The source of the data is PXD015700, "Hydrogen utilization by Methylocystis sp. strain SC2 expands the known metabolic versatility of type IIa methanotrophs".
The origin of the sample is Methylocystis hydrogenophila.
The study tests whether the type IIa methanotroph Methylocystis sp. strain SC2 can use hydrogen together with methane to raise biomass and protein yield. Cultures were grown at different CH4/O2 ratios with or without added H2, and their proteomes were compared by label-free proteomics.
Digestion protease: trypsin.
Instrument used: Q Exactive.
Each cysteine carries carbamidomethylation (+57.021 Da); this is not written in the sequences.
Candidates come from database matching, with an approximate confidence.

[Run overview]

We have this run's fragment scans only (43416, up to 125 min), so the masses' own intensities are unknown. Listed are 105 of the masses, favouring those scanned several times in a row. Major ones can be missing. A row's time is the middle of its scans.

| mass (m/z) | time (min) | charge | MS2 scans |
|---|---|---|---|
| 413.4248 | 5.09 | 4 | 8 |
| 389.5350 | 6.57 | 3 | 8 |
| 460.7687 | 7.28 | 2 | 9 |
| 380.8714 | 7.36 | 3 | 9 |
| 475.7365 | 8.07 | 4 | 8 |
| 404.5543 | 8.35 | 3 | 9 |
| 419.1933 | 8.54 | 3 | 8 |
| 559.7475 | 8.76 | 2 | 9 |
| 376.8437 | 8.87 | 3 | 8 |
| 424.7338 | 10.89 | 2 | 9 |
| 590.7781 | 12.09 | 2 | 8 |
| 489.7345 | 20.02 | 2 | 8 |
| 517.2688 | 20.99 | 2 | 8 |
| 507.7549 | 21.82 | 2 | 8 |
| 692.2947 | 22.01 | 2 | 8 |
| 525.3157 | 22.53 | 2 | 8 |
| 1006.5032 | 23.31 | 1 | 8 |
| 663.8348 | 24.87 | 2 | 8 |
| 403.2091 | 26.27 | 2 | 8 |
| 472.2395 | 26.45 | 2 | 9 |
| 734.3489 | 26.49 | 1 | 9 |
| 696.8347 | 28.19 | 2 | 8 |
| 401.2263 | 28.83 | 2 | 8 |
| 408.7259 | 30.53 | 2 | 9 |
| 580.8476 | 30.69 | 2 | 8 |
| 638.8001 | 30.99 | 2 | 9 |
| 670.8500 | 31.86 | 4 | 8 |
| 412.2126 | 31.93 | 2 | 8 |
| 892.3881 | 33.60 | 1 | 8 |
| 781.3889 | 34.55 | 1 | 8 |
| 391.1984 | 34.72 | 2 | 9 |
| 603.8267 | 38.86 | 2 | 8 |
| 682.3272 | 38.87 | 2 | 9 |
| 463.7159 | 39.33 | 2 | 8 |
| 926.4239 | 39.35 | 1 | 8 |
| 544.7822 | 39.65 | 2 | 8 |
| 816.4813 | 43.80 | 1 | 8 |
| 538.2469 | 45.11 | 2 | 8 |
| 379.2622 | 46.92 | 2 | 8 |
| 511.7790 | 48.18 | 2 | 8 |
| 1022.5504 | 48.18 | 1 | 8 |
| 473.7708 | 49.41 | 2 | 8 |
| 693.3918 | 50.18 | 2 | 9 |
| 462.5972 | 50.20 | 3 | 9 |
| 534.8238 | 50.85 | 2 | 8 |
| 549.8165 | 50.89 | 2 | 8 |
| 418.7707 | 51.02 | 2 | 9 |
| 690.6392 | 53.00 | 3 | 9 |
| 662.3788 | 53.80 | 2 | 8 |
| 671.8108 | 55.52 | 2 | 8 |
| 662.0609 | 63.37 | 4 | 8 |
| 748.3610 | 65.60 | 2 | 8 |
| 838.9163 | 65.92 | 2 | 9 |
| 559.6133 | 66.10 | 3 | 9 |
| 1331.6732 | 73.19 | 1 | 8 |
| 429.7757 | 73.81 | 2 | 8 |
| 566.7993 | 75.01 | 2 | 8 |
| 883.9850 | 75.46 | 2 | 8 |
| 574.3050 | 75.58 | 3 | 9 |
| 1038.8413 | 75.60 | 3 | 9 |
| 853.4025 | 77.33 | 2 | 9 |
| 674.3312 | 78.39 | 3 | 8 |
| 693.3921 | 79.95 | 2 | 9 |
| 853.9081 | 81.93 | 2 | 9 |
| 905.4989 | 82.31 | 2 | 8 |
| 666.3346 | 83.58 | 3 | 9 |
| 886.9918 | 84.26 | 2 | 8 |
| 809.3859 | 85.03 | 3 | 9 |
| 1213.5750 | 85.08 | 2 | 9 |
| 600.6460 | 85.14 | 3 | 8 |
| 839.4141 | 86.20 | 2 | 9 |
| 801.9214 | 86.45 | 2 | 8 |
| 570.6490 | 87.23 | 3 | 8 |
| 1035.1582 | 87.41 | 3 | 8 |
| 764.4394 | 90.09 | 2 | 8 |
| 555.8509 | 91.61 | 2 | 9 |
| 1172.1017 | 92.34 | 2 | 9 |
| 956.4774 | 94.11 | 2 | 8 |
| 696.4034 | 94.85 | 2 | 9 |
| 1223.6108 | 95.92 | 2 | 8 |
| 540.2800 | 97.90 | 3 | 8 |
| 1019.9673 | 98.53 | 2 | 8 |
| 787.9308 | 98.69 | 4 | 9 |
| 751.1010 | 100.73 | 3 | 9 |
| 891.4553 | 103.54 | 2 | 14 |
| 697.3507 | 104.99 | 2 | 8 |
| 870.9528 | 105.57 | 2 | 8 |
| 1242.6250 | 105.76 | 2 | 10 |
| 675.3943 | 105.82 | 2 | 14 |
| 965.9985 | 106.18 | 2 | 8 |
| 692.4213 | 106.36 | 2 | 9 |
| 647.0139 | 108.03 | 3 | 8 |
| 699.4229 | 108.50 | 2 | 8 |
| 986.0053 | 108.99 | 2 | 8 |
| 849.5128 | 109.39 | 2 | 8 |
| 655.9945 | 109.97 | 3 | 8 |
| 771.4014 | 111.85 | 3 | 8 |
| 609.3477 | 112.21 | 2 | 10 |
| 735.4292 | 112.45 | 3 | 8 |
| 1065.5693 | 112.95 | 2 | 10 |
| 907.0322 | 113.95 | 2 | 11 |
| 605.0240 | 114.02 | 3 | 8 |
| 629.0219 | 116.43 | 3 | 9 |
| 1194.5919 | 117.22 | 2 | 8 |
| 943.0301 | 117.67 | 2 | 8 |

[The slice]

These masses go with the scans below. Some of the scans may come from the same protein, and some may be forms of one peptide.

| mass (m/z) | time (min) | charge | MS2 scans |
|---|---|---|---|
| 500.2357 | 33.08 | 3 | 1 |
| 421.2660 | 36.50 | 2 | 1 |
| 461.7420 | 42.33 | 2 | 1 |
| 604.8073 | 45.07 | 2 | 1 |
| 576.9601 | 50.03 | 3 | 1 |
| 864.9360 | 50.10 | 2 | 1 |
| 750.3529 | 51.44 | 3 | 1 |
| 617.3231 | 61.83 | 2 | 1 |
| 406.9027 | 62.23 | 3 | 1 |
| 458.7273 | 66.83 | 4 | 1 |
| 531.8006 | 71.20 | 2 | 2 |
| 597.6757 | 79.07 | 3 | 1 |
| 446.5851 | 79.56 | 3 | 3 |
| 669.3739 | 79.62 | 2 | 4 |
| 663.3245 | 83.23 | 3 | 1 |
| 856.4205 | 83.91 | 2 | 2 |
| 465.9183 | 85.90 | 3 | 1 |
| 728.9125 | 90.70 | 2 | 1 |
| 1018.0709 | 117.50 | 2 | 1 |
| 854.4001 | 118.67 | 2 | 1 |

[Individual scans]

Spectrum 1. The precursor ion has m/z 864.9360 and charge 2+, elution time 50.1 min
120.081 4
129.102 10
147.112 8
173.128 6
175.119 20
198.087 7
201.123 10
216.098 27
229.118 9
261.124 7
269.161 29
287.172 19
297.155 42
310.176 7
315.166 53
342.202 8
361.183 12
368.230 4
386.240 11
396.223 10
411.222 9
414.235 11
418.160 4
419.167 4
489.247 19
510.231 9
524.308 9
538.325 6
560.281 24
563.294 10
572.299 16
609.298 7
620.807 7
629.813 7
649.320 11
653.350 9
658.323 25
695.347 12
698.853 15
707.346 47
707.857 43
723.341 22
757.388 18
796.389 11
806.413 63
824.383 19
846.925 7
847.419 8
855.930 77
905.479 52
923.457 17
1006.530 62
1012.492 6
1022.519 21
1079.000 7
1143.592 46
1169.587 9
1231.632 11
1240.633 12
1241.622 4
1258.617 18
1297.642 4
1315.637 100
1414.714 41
Sequence: GGTVVGDHTVVFAGAGER
Conf.: very strong
From: 4-hydroxy-tetrahydrodipicolinate reductase (dapB, A0A3G8M6I0, Methylocystis rosea)
Annotated peaks: 120.081 Imm-F; 173.128 TV-CO internal; 175.119 y1; 198.087 b3-H2O; 201.123 TV internal; 216.098 b3; 287.172 a4; 297.155 b4-H2O; 315.166 b4; 361.183 y3; 386.240 a5; 396.223 b5-H2O; 414.235 b5; 489.247 y5; 560.281 y6; 563.294 y11-H2O 2+; 572.299 y11 2+; 620.807 y12-H2O 2+; 629.813 y12 2+; 658.323 y13 2+; 695.347 a8; 698.853 y14-H2O 2+; 707.346 y7; 707.857 y14 2+; 723.341 b8; 757.388 y15 2+; 796.389 a9; 806.413 y8; 824.383 b9; 855.930 precursor-H2O 2+; 905.479 y9; 923.457 b10; 1006.530 y10; 1022.519 b11; 1143.592 y11; 1169.587 b12; 1240.633 b13; 1258.617 y12; 1297.642 b14; 1315.637 y13; 1414.714 y14

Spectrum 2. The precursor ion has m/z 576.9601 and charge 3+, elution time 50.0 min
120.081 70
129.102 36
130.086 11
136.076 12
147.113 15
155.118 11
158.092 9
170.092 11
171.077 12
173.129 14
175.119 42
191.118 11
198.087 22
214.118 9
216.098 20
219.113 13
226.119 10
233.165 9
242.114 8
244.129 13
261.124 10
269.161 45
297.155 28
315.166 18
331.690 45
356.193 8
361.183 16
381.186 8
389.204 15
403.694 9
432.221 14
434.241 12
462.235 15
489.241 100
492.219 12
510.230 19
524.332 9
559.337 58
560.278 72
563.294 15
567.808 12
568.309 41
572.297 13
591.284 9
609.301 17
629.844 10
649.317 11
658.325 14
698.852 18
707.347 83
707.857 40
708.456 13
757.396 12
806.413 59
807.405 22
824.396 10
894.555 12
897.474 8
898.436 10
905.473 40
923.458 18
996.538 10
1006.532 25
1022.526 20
Same neutral mass as scan 1, in a different charge state and at about the same time. Shared peaks include scan 1's y6, y7, y8, y10, y11 2+, y13 2+, y14 2+ and y15 2+.
Sequence: GGTVVGDHTVVFAGAGER
Conf.: very strong
From: 4-hydroxy-tetrahydrodipicolinate reductase (dapB, A0A3G8M6I0, Methylocystis rosea)
Annotated peaks: 120.081 Imm-F; 158.092 y1-NH3; 175.119 y1; 191.118 FA-CO internal; 198.087 b3-H2O; 216.098 b3; 219.113 FA internal; 297.155 b4-H2O; 315.166 b4; 361.183 y3; 403.694 b9-H2O 2+; 432.221 y4; 462.235 b10 2+; 489.241 y5; 560.278 y6; 563.294 y11-H2O 2+; 572.297 y11 2+; 649.317 y13-H2O 2+; 658.325 y13 2+; 698.852 y14-H2O 2+; 707.347 y7; 707.857 y14 2+; 757.396 y15 2+; 806.413 y8; 824.396 b9; 923.458 b10; 1006.532 y10; 1022.526 b11

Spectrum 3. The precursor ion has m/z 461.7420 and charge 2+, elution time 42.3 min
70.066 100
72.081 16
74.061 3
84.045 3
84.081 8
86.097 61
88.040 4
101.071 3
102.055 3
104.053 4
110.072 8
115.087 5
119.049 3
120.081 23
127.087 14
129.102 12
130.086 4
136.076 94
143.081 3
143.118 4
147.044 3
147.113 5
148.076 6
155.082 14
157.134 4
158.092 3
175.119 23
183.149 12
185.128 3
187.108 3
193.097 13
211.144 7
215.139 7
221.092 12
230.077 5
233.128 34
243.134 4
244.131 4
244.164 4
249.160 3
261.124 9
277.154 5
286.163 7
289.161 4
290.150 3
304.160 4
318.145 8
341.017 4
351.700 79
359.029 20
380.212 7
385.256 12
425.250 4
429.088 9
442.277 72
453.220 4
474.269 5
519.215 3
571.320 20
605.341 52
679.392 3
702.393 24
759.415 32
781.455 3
Sequence: YGPYGPIR
Conf.: very strong
From: Cystathionine gamma-synthase (EHO51_05795, A0A3G8M2T0, Methylocystis rosea)
Annotated peaks: 70.066 Imm-P; 86.097 Imm-L/I; 127.087 GP-CO internal; 136.076 Imm-Y; 155.082 GP internal; 158.092 y1-NH3; 175.119 y1; 183.149 PI-CO internal; 193.097 a2; 211.144 PI internal; 221.092 b2; 233.128 PY-CO internal; 261.124 PY internal; 290.150 a3; 318.145 b3; 351.700 y6 2+; 380.212 y7 2+; 385.256 y3; 425.250 y4-NH3; 442.277 y4; 605.341 y5; 702.393 y6; 759.415 y7

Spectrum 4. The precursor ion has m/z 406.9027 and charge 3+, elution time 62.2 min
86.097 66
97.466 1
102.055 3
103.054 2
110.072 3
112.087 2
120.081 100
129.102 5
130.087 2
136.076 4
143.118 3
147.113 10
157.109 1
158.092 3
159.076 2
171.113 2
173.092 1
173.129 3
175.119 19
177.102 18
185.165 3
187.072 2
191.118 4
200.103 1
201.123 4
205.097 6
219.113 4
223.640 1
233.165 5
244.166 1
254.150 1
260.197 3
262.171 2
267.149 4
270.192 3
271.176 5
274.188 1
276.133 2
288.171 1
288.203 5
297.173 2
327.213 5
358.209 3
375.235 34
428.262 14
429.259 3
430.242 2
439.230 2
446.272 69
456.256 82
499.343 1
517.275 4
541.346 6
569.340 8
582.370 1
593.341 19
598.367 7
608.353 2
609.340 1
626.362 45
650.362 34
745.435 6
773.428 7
Sequence: RIGEIGFASLR
Conf.: very strong
From: 4-hydroxy-tetrahydrodipicolinate reductase (dapB, A0A3G8M6I0, Methylocystis rosea)
Annotated peaks: 86.097 Imm-L/I; 102.055 Imm-E; 112.087 Imm-R-NH3; 120.081 Imm-F; 143.118 IG-CO internal; 157.109 y1-H2O; 158.092 y1-NH3; 159.076 AS internal; 171.113 IG internal; 173.129 SL-CO internal; 175.119 y1; 177.102 GF-CO internal; 187.072 GE internal; 191.118 FA-CO internal; 201.123 SL internal; 205.097 GF internal; 219.113 FA internal; 223.640 y4 2+; 270.192 b2; 271.176 y2-NH3; 276.133 GFA internal; 288.171 y5-H2O 2+; 288.203 y2; 297.173 y5 2+; 327.213 b3; 358.209 y3-NH3; 375.235 y3; 428.262 y4-H2O; 439.230 b4-NH3; 446.272 y4; 456.256 b4; 541.346 a5; 569.340 b5; 593.341 y5; 598.367 a6; 608.353 b6-H2O; 609.340 b6-NH3; 626.362 b6; 650.362 y6; 745.435 y7-H2O; 773.428 b7

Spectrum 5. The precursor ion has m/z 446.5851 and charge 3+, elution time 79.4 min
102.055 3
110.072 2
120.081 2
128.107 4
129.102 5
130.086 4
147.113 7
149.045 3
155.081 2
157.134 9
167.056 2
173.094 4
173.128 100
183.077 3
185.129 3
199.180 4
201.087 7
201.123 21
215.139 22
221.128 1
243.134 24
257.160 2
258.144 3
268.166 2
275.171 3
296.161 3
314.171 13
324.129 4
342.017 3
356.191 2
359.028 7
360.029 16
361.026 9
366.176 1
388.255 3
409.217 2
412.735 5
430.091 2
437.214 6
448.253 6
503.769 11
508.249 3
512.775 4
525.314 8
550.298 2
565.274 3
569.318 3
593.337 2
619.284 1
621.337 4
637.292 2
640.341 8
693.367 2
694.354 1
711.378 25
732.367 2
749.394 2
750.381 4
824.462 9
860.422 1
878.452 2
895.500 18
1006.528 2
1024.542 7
Sequence: SLIEAIADHIQK
Conf.: very strong
From: Phosphopantetheine-binding protein (EHO51_09775, A0A3G8M503, Methylocystis rosea)
Annotated peaks: 102.055 Imm-E; 110.072 Imm-H; 129.102 y1-H2O; 130.086 y1-NH3; 147.113 y1; 157.134 AI-CO internal; 173.128 a2; 183.077 EA-H2O internal; 185.129 AI internal; 201.087 EA internal; 201.123 b2; 215.139 IE-CO internal; 243.134 IE internal; 257.160 y2-H2O; 258.144 y2-NH3; 275.171 y2; 296.161 IEA-H2O internal; 314.171 IEA internal; 324.129 ADH internal; 356.191 y6 2+; 366.176 DHI internal; 388.255 y3; 412.735 y7 2+; 437.214 IADH internal; 448.253 y8 2+; 503.769 y9-H2O 2+; 512.775 y9 2+; 525.314 y4; 569.318 y10 2+; 640.341 y5; 693.367 y6-H2O; 694.354 y6-NH3; 711.378 y6; 824.462 y7; 895.500 y8; 1006.528 y9-H2O; 1024.542 y9

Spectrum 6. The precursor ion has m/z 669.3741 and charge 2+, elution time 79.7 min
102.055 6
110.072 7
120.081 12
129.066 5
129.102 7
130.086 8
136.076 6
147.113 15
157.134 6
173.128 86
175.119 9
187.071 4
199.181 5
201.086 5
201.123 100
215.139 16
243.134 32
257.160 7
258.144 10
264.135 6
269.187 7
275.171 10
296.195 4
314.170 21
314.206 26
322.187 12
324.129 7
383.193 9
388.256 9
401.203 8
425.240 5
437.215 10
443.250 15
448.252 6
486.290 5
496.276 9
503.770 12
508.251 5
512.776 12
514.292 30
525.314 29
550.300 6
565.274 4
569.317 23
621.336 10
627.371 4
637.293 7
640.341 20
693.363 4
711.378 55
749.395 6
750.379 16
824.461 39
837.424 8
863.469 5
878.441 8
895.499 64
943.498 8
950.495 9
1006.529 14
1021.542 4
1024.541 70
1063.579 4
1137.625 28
Same neutral mass as scan 5, in a different charge state and at about the same time. Recurring here: scan 5's y5, y6, y7, y8, y8 2+, y9, y9 2+ and y10 2+.
Sequence: SLIEAIADHIQK
Conf.: very strong
From: Phosphopantetheine-binding protein (EHO51_09775, A0A3G8M503, Methylocystis rosea)
Annotated peaks: 102.055 Imm-E; 110.072 Imm-H; 129.102 y1-H2O; 130.086 y1-NH3; 147.113 y1; 173.128 a2; 187.071 AD internal; 201.086 EA internal; 201.123 b2; 215.139 IE-CO internal; 243.134 IE internal; 257.160 y2-H2O; 258.144 y2-NH3; 275.171 y2; 296.195 b3-H2O; 314.170 IEA internal; 314.206 b3; 324.129 ADH internal; 388.256 y3; 425.240 b4-H2O; 437.215 IADH internal; 443.250 b4; 448.252 y8 2+; 486.290 a5; 496.276 b5-H2O; 503.770 y9-H2O 2+; 512.776 y9 2+; 514.292 b5; 525.314 y4; 569.317 y10 2+; 627.371 b6; 640.341 y5; 693.363 y6-H2O; 711.378 y6; 824.461 y7; 895.499 y8; 950.495 b9; 1006.529 y9-H2O; 1024.541 y9; 1063.579 b10; 1137.625 y10

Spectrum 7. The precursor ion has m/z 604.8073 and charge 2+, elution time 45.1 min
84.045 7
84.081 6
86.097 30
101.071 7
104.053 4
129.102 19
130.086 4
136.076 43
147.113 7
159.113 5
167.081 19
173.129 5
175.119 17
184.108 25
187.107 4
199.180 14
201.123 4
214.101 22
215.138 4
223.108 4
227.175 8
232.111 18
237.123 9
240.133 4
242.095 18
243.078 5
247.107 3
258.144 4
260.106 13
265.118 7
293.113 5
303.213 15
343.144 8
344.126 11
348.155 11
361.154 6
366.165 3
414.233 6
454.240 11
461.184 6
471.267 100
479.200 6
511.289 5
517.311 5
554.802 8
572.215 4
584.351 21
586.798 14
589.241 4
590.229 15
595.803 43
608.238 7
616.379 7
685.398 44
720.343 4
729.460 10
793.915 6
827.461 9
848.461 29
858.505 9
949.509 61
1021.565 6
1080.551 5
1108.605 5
Sequence: QMTYTIPAQR
Conf.: very strong
From: Oxidoreductase (EHO51_01710, A0A3G8M0X7, Methylocystis rosea)
Annotated peaks: 84.045 Imm-Q-NH3; 86.097 Imm-L/I; 101.071 a1; 104.053 Imm-M; 136.076 Imm-Y; 175.119 y1; 215.138 TI internal; 232.111 a2; 237.123 TY-CO internal; 242.095 b2-H2O; 243.078 b2-NH3; 247.107 TY-H2O internal; 260.106 b2; 265.118 TY internal; 343.144 b3-H2O; 344.126 b3-NH3; 348.155 TYT-H2O internal; 361.154 b3; 366.165 TYT internal; 454.240 y4-NH3; 471.267 y4; 584.351 y5; 595.803 precursor-H2O 2+; 608.238 b5-NH3; 685.398 y6; 720.343 b6-H2O; 848.461 y7; 949.509 y8; 1080.551 y9

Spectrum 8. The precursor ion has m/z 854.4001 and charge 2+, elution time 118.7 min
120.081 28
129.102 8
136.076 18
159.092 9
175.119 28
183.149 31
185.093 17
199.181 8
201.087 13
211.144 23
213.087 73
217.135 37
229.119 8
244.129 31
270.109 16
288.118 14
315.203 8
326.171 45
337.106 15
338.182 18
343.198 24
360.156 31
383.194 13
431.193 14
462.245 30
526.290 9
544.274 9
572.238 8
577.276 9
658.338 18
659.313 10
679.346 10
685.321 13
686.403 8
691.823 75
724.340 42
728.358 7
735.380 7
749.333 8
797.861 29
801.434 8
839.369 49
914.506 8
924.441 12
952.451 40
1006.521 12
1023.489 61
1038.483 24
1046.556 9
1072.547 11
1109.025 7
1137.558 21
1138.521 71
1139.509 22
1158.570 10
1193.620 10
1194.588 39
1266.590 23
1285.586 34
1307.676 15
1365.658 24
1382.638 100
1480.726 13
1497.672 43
Sequence: LPDPFDALDFDTWR
Conf.: very strong
From: Glucans biosynthesis protein (EHO51_00670, A0A3G8M261, Methylocystis rosea)
Annotated peaks: 120.081 Imm-F; 159.092 Imm-W; 175.119 y1; 183.149 a2; 185.093 PD-CO internal; 211.144 b2; 213.087 PD internal; 229.119 LD internal; 326.171 b3; 360.156 DPF internal; 431.193 PFDA internal; 462.245 y3; 544.274 PFDAL internal; 572.238 PDPFD internal; 577.276 y4; 685.321 b6; 691.823 y11 2+; 724.340 y5; 749.333 y12 2+; 797.861 y13 2+; 839.369 y6; 952.451 y7; 1023.489 y8; 1138.521 y9; 1285.586 y10; 1382.638 y11; 1497.672 y12

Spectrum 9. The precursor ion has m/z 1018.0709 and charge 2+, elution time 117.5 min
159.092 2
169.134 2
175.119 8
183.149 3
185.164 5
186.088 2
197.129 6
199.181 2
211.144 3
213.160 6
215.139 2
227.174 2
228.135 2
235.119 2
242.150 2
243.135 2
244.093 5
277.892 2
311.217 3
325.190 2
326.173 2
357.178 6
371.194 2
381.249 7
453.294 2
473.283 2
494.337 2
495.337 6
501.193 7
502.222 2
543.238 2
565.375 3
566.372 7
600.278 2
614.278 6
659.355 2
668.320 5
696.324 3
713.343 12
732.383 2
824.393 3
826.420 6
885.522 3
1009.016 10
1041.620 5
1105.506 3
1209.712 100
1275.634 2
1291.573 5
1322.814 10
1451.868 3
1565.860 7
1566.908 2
Sequence: unassigned

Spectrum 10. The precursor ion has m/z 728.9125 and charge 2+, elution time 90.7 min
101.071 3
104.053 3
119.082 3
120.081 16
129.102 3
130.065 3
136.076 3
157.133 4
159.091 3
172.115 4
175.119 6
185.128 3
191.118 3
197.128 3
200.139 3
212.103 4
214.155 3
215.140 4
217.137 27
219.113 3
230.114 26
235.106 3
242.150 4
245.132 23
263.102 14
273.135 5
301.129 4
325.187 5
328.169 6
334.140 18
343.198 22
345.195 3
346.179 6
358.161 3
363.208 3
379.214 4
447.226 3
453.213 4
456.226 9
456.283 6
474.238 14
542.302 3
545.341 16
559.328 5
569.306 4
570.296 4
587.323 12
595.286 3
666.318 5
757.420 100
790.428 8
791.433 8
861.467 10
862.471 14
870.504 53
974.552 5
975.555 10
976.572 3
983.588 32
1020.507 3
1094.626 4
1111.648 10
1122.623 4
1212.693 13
Sequence: MLTQIIPDTLGVR
Conf.: very strong
From: 4-hydroxy-tetrahydrodipicolinate reductase (dapB, A0A3G8M6I0, Methylocystis rosea)
Annotated peaks: 101.071 Imm-Q; 104.053 Imm-M; 175.119 y1; 197.128 LT-H2O internal; 212.103 TQ-H2O internal; 214.155 QI-CO internal; 215.140 LT internal; 217.137 a2; 230.114 TQ internal; 242.150 QI internal; 245.132 b2; 325.187 LTQ-H2O internal; 328.169 b3-H2O; 343.198 LTQ internal; 346.179 b3; 379.214 y7 2+; 456.226 b4-H2O; 456.283 LTQI internal; 474.238 b4; 545.341 y5; 559.328 a5; 569.306 b5-H2O; 570.296 b5-NH3; 587.323 b5; 757.420 y7; 870.504 y8; 983.588 y9; 1094.626 y10-NH3; 1111.648 y10; 1212.693 y11

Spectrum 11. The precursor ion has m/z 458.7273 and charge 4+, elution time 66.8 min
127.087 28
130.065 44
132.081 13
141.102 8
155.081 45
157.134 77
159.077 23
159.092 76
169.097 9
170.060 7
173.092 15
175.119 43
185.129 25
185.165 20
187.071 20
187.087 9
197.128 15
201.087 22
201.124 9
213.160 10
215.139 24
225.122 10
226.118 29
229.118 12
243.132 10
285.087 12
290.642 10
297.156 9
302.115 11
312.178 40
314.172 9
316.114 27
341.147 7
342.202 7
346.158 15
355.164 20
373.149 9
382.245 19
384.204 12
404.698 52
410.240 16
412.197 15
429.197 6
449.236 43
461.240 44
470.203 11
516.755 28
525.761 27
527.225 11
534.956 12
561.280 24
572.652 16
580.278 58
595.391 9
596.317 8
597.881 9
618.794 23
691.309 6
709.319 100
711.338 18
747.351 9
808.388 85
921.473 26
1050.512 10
Sequence: ALGPAWDAEIVEMHHR
Conf.: very strong
From: 4-hydroxy-tetrahydrodipicolinate reductase (dapB, A0A3G8M6I0, Methylocystis rosea)
Annotated peaks: 127.087 GP-CO internal; 141.102 PA-CO internal; 155.081 GP internal; 157.134 a2; 159.077 DA-CO internal; 159.092 Imm-W; 169.097 PA internal; 173.092 AE-CO internal; 175.119 y1; 185.129 b2; 185.165 IV-CO internal; 187.071 DA internal; 201.087 AE internal; 201.124 VE-CO internal; 213.160 IV internal; 215.139 EI-CO internal; 225.122 y3 2+; 226.118 GPA internal; 229.118 VE internal; 243.132 EI internal; 290.642 y4 2+; 302.115 WD internal; 312.178 y2; 314.172 AEI internal; 316.114 DAE internal; 342.202 EIV internal; 346.158 y5-H2O 2+; 355.164 y5 2+; 373.149 AWD internal; 382.245 a5; 404.698 y6 2+; 410.240 b5; 412.197 GPAW internal; 429.197 DAEI internal; 449.236 y3; 461.240 y7 2+; 470.203 PAWD internal; 516.755 y8-H2O 2+; 525.761 y8 2+; 561.280 y9 2+; 580.278 y4; 596.317 b6; 618.794 y10 2+; 691.309 y5-H2O; 709.319 y5; 747.351 y12 2+; 808.388 y6; 921.473 y7; 1050.512 y8

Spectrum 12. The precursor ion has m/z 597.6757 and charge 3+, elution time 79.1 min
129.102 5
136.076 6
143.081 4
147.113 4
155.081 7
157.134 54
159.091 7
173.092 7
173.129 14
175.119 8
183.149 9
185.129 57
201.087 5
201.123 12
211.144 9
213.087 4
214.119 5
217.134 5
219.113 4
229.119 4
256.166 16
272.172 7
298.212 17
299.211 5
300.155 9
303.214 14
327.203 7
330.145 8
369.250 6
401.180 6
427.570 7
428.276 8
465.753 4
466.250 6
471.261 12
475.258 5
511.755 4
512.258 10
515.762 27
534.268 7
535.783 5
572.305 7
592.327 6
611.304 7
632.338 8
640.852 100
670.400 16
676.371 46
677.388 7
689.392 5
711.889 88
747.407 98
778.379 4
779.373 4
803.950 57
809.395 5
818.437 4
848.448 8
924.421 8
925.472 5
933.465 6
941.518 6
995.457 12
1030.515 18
Sequence: ALLAAAPLEGVDLERPR
Conf.: very strong
From: Plasmid stabilization protein (F7D13_02445, A0ABX6EEW1, Methylocystis rosea)
Annotated peaks: 143.081 AA internal; 157.134 a2; 175.119 y1; 183.149 PL-CO internal; 185.129 b2; 201.123 DL-CO internal; 211.144 PL internal; 214.119 AAA internal; 229.119 DL internal; 256.166 LAA internal; 272.172 y2; 298.212 b3; 300.155 LEG internal; 327.203 LAAA internal; 369.250 b4; 428.276 y3; 471.261 y8 2+; 535.783 y9 2+; 592.327 y10 2+; 611.304 PLEGVD internal; 632.338 y11-NH3 2+; 640.852 y11 2+; 670.400 y5; 676.371 y12 2+; 711.889 y13 2+; 747.407 y14 2+; 803.950 y15 2+; 941.518 y8

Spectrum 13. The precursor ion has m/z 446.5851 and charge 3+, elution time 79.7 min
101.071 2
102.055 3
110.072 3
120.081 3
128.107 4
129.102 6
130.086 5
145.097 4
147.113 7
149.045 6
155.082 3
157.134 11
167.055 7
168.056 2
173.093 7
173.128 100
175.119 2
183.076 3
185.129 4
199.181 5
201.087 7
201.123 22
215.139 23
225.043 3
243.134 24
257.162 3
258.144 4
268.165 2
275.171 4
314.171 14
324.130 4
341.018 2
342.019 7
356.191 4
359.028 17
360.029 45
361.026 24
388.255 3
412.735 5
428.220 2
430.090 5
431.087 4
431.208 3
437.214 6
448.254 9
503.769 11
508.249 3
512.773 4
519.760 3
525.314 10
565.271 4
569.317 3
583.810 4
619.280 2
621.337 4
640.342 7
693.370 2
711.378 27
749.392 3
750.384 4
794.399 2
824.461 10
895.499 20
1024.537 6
Same precursor as scan 5 and at about the same time. The peaks in common include that scan's y6 2+, y7, y7 2+, y8, y8 2+, y9, y9 2+ and y10 2+.
Sequence: SLIEAIADHIQK
Conf.: very strong
From: Phosphopantetheine-binding protein (EHO51_09775, A0A3G8M503, Methylocystis rosea)
Annotated peaks: 101.071 Imm-Q; 102.055 Imm-E; 110.072 Imm-H; 129.102 y1-H2O; 130.086 y1-NH3; 147.113 y1; 157.134 AI-CO internal; 173.093 EA-CO internal; 173.128 a2; 183.076 EA-H2O internal; 185.129 AI internal; 201.087 EA internal; 201.123 b2; 215.139 IE-CO internal; 243.134 IE internal; 257.162 y2-H2O; 258.144 y2-NH3; 275.171 y2; 314.171 IEA internal; 324.130 ADH internal; 356.191 y6 2+; 388.255 y3; 412.735 y7 2+; 437.214 IADH internal; 448.254 y8 2+; 503.769 y9-H2O 2+; 512.773 y9 2+; 525.314 y4; 569.317 y10 2+; 640.342 y5; 693.370 y6-H2O; 711.378 y6; 824.461 y7; 895.499 y8; 1024.537 y9

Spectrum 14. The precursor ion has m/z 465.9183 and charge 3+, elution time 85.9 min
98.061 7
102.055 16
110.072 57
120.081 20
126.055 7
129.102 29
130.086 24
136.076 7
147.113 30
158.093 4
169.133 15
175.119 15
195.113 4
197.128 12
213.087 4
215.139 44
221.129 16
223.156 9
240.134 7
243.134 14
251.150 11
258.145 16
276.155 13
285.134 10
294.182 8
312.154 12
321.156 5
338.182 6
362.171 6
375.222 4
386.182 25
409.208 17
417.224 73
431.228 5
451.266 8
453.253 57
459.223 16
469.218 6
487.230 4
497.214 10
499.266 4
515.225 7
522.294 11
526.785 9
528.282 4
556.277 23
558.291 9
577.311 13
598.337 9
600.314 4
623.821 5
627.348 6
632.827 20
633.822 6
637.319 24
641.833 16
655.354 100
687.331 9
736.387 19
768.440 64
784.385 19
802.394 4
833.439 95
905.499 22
Sequence: LETFHLGFLYR
Conf.: very strong
From: Glucans biosynthesis protein (EHO51_00670, A0A3G8M261, Methylocystis rosea)
Annotated peaks: 102.055 Imm-E; 110.072 Imm-H; 120.081 Imm-F; 136.076 Imm-Y; 158.093 y1-NH3; 175.119 y1; 215.139 a2; 223.156 HL-CO internal; 243.134 b2; 251.150 HL internal; 285.134 FH internal; 321.156 y2-NH3; 338.182 y2; 386.182 TFH internal; 451.266 y3; 453.253 y7 2+; 499.266 TFHL internal; 515.225 ETFH internal; 526.785 y8 2+; 577.311 y9 2+; 598.337 y4; 632.827 y10-H2O 2+; 641.833 y10 2+; 655.354 y5; 768.440 y6; 905.499 y7

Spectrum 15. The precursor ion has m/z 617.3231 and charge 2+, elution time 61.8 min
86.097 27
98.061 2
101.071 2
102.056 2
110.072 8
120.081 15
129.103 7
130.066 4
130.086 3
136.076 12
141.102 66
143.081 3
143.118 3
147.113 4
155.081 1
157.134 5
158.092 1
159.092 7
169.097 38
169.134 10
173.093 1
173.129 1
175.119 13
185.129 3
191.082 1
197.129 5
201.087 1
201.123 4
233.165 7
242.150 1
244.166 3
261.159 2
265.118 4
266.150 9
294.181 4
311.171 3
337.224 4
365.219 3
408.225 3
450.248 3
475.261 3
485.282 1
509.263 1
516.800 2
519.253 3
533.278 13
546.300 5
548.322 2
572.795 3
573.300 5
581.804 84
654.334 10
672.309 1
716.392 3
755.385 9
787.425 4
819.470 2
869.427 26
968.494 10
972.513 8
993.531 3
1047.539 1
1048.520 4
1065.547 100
Sequence: APPVNTGFAGFR
Conf.: very strong
From: Glucans biosynthesis protein (EHO51_00670, A0A3G8M261, Methylocystis rosea)
Annotated peaks: 120.081 Imm-F; 141.102 a2; 158.092 y1-NH3; 169.097 b2; 169.134 PV-CO internal; 175.119 y1; 197.129 PV internal; 266.150 b3; 294.181 PPV internal; 311.171 PVN internal; 337.224 a4; 365.219 b4; 408.225 PPVN internal; 450.248 y4; 533.278 y10 2+; 572.795 y11-H2O 2+; 581.804 y11 2+; 654.334 y6; 755.385 y7; 869.427 y8; 968.494 y9; 1047.539 y10-H2O; 1048.520 y10-NH3; 1065.547 y10

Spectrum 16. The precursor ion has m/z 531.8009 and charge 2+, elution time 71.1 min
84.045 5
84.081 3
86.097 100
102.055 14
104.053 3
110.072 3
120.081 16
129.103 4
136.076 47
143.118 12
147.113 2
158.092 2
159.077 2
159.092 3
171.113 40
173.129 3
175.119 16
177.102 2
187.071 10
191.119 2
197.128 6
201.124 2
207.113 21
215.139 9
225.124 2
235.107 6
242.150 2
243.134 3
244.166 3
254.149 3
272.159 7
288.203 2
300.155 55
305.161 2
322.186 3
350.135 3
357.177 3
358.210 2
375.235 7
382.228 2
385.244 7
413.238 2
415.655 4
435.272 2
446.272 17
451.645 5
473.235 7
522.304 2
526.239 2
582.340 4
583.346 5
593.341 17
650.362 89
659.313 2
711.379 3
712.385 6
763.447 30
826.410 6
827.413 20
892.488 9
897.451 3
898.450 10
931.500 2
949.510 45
Against scan 4, the neutral mass is about 156.10 Da lighter. Recurring here: that scan's y1, y2, y3, y4, y5 and y6. Shifted by that mass: scan 4's b3 to 171.113 (b2 here), b4 to 300.155 (b3 here), b5 to 413.238 (b4 here).
Sequence: IGEIGFASLR
Conf.: very strong
From: 4-hydroxy-tetrahydrodipicolinate reductase (dapB, A0A3G8M6I0, Methylocystis rosea)
Annotated peaks: 84.045 Imm-E-H2O; 86.097 Imm-L/I; 102.055 Imm-E; 120.081 Imm-F; 143.118 a2; 158.092 y1-NH3; 159.077 AS internal; 171.113 b2; 173.129 SL-CO internal; 175.119 y1; 187.071 GE internal; 201.124 SL internal; 215.139 EI-CO internal; 225.124 EI-H2O internal; 243.134 EI internal; 272.159 a3; 288.203 y2; 300.155 b3; 357.177 GEIG internal; 358.210 y3-NH3; 375.235 y3; 382.228 y7 2+; 385.244 a4; 413.238 b4; 446.272 y4; 593.341 y5; 650.362 y6; 763.447 y7; 892.488 y8; 931.500 y9-H2O; 949.510 y9

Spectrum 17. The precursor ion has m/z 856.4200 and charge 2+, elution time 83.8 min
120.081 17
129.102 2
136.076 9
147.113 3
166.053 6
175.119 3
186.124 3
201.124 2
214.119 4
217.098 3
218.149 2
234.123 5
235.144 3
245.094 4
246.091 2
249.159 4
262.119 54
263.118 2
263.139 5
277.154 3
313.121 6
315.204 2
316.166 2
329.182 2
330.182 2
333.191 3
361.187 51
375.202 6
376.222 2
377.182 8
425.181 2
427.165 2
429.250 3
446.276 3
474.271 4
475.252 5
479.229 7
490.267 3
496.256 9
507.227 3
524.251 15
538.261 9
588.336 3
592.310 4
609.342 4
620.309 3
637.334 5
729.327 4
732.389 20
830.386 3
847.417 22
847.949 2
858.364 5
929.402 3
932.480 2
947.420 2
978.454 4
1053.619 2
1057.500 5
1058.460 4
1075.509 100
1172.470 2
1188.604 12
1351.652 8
Sequence: FNVYIPMDGSLQEAK
Conf.: very strong
From: Phosphopantetheine-binding protein (EHO51_09775, A0A3G8M503, Methylocystis rosea)
Annotated peaks: 120.081 Imm-F; 129.102 y1-H2O; 136.076 Imm-Y; 147.113 y1; 186.124 NV-CO internal; 201.124 y2-NH3; 214.119 NV internal; 218.149 y2; 234.123 a2; 235.144 VY-CO internal; 245.094 b2-NH3; 249.159 YI-CO internal; 262.119 b2; 263.139 VY internal; 277.154 YI internal; 329.182 y3-H2O; 333.191 a3; 361.187 b3; 376.222 VYI internal; 377.182 NVY internal; 475.252 y4; 490.267 NVYI internal; 496.256 a4; 507.227 b4-NH3; 524.251 b4; 538.261 y10 2+; 588.336 y5; 609.342 a5; 620.309 b5-NH3; 637.334 b5; 732.389 y7; 830.386 y8-NH3; 847.417 y8; 978.454 y9; 1057.500 y10-H2O; 1075.509 y10; 1351.652 y12

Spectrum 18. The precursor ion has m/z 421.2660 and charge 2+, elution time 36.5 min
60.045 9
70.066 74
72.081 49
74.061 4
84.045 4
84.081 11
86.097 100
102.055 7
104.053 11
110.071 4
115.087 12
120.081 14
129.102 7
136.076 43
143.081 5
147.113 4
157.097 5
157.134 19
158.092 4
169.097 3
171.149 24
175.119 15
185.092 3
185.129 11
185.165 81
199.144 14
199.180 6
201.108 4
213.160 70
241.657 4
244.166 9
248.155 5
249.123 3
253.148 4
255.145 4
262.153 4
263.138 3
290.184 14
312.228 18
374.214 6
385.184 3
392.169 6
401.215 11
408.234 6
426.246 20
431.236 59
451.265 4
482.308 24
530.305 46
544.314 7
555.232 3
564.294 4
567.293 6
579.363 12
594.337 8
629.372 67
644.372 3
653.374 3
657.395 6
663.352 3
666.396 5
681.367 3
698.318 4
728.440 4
Sequence: LVVVGAAGR
Conf.: very strong
From: 4-hydroxy-tetrahydrodipicolinate reductase (dapB, A0A3G8M6I0, Methylocystis rosea)
Annotated peaks: 72.081 Imm-V; 86.097 Imm-L/I; 115.087 AA-CO internal; 129.102 VG-CO internal; 143.081 AA internal; 157.097 VG internal; 158.092 y1-NH3; 171.149 VV-CO internal; 175.119 y1; 185.165 a2; 199.144 VV internal; 213.160 b2; 312.228 b3; 374.214 y4; 431.236 y5; 530.305 y6; 629.372 y7; 728.440 y8

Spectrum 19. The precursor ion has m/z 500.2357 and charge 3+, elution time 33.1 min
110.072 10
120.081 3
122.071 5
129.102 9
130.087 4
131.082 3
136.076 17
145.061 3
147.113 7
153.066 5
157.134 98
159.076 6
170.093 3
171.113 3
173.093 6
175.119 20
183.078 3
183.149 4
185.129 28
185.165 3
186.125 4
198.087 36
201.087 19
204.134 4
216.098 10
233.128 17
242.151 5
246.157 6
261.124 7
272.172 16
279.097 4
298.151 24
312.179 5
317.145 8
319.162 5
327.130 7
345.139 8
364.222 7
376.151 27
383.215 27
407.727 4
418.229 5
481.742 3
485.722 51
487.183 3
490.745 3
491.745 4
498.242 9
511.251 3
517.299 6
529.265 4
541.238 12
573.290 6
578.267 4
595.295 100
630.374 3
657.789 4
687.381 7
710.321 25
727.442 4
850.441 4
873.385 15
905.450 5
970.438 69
Sequence: ALGSAEPYDPDAHR
Conf.: very strong
From: Glucans biosynthesis protein (EHO51_00670, A0A3G8M261, Methylocystis rosea)
Annotated peaks: 110.072 Imm-H; 131.082 SA-CO internal; 136.076 Imm-Y; 145.061 GS internal; 157.134 a2; 159.076 SA internal; 171.113 LG internal; 173.093 AE-CO internal; 175.119 y1; 183.078 AE-H2O internal; 185.129 b2; 198.087 GSA-H2O internal; 201.087 AE internal; 216.098 GSA internal; 233.128 PY-CO internal; 242.151 b3; 261.124 PY internal; 279.097 YD internal; 298.151 y5 2+; 312.179 y2; 345.139 GSAE internal; 376.151 PYD internal; 383.215 y3; 485.722 y8 2+; 498.242 y4; 511.251 b6-H2O; 529.265 b6; 541.238 y9-H2O 2+; 578.267 y5-NH3; 595.295 y5; 657.789 y12 2+; 710.321 y6; 873.385 y7; 970.438 y8

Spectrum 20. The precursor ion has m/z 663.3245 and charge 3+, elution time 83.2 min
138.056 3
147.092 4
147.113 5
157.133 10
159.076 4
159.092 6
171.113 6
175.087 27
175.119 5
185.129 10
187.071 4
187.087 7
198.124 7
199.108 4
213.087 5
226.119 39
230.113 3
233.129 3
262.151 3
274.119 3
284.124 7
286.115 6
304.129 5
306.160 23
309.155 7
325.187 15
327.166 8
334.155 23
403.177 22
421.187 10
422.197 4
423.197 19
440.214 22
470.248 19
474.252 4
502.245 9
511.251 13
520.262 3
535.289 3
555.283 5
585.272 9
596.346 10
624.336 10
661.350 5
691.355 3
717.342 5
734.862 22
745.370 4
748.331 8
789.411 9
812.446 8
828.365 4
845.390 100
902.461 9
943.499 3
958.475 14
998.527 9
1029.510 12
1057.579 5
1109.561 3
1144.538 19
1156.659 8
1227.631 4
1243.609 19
Sequence: FWSVPQVDALPYDAHSR
Conf.: very strong
From: Cystathionine gamma-synthase (EHO51_05795, A0A3G8M2T0, Methylocystis rosea)
Annotated peaks: 157.133 AL-CO internal; 159.076 DA-CO internal; 159.092 Imm-W; 175.119 y1; 185.129 AL internal; 187.071 DA internal; 198.124 PQ-CO internal; 226.119 PQ internal; 262.151 y2; 274.119 WS internal; 306.160 a2; 325.187 VPQ internal; 334.155 b2; 403.177 b3-H2O; 421.187 b3; 423.197 y7 2+; 440.214 PQVD internal; 470.248 y4; 502.245 b4-H2O; 511.251 PQVDA internal; 585.272 y5; 624.336 PQVDAL internal; 734.862 y13 2+; 745.370 b6; 748.331 y6; 828.365 y7-NH3; 845.390 y7; 958.475 y8; 1029.510 y9; 1144.538 y10; 1243.609 y11

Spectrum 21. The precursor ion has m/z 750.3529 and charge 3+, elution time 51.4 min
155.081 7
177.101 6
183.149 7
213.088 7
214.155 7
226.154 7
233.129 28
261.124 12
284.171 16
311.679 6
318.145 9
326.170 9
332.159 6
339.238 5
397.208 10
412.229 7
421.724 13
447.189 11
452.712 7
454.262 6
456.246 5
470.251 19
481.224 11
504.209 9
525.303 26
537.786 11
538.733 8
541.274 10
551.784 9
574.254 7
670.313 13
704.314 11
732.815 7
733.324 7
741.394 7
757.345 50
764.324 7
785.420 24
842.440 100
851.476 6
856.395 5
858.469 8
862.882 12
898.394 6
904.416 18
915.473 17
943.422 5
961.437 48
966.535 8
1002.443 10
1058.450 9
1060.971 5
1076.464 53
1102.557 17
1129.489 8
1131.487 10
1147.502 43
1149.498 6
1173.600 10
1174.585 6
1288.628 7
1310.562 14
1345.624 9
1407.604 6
Sequence: KPIDAPYGPYADGFSEEQHK
Conf.: very strong
From: Cystathionine gamma-synthase (EHO51_05795, A0A3G8M2T0, Methylocystis rosea)
Annotated peaks: 155.081 GP internal; 226.154 b2; 233.129 PY-CO internal; 261.124 PY internal; 284.171 y2; 311.679 b6 2+; 318.145 PYG internal; 326.170 PID internal; 332.159 APY internal; 339.238 b3; 397.208 PIDA internal; 412.229 y3; 421.724 b8 2+; 447.189 DAPY internal; 452.712 y7 2+; 454.262 b4; 470.251 b9 2+; 481.224 y8 2+; 504.209 PYADG internal; 525.303 b5; 538.733 y9 2+; 541.274 y4; 551.784 b10 2+; 574.254 y10 2+; 670.313 y5; 704.314 y12 2+; 732.815 y13 2+; 757.345 y6; 785.420 b7; 842.440 b8; 862.882 y15 2+; 898.394 y16 2+; 904.416 y7; 943.422 y8-H2O; 961.437 y8; 1058.450 y9-H2O; 1060.971 y19 2+; 1076.464 y9; 1102.557 b10; 1129.489 y10-H2O; 1147.502 y10; 1173.600 b11; 1288.628 b12; 1310.562 y11; 1345.624 b13; 1407.604 y12

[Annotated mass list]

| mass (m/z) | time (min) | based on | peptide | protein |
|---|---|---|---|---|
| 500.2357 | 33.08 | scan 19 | ALGSAEPYDPDAHR | Glucans biosynthesis protein (A0A3G8M261) |
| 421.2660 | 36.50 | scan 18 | LVVVGAAGR | dapB |
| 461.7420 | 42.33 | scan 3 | YGPYGPIR | Cystathionine gamma-synthase (A0A3G8M2T0) |
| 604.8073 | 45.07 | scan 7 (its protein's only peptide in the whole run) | QMTYTIPAQR | Oxidoreductase (A0A3G8M0X7) (rests on one peptide) |
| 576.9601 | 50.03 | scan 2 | GGTVVGDHTVVFAGAGER | dapB |
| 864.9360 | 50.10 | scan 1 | GGTVVGDHTVVFAGAGER | dapB |
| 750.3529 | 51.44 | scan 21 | KPIDAPYGPYADGFSEEQHK | Cystathionine gamma-synthase (A0A3G8M2T0) |
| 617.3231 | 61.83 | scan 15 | APPVNTGFAGFR | Glucans biosynthesis protein (A0A3G8M261) |
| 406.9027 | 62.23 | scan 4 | RIGEIGFASLR | dapB |
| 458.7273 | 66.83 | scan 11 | ALGPAWDAEIVEMHHR | dapB |
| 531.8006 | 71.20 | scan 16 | IGEIGFASLR | dapB |
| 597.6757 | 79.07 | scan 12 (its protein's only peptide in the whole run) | ALLAAAPLEGVDLERPR | Plasmid stabilization protein (A0ABX6EEW1) (rests on one peptide) |
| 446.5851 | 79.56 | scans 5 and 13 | SLIEAIADHIQK | Phosphopantetheine-binding protein (A0A3G8M503) |
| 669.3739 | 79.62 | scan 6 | SLIEAIADHIQK | Phosphopantetheine-binding protein (A0A3G8M503) |
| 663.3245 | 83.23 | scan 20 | FWSVPQVDALPYDAHSR | Cystathionine gamma-synthase (A0A3G8M2T0) |
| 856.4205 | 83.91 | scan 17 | FNVYIPMDGSLQEAK | Phosphopantetheine-binding protein (A0A3G8M503) |
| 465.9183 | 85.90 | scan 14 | LETFHLGFLYR | Glucans biosynthesis protein (A0A3G8M261) |
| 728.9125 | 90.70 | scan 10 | MLTQIIPDTLGVR | dapB |
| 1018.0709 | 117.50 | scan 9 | no label | - |
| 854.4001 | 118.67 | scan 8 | LPDPFDALDFDTWR | Glucans biosynthesis protein (A0A3G8M261) |

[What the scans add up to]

- Scans 1, 2, 4, 10, 11, 16 and 18: 6 peptides of 4-hydroxy-tetrahydrodipicolinate reductase (dapB, A0A3G8M6I0, Methylocystis rosea). These scans cover residues 6-14, 18-30, 141-156 and 197-225 of its 268 residues.
- Scans 3, 20 and 21: 3 peptides of Cystathionine gamma-synthase (EHO51_05795, A0A3G8M2T0, Methylocystis rosea). These scans cover residues 31-47 and 286-313 of its 332 residues.
- Scans 5, 6, 13 and 17: 2 peptides of Phosphopantetheine-binding protein (EHO51_09775, A0A3G8M503, Methylocystis rosea). These scans cover residues 74-88 and 92-103 of its 108 residues.
- Scans 8, 14, 15 and 19: 4 peptides of Glucans biosynthesis protein (EHO51_00670, A0A3G8M261, Methylocystis rosea). These scans cover residues 62-75, 95-105, 138-149 and 424-437 of its 522 residues.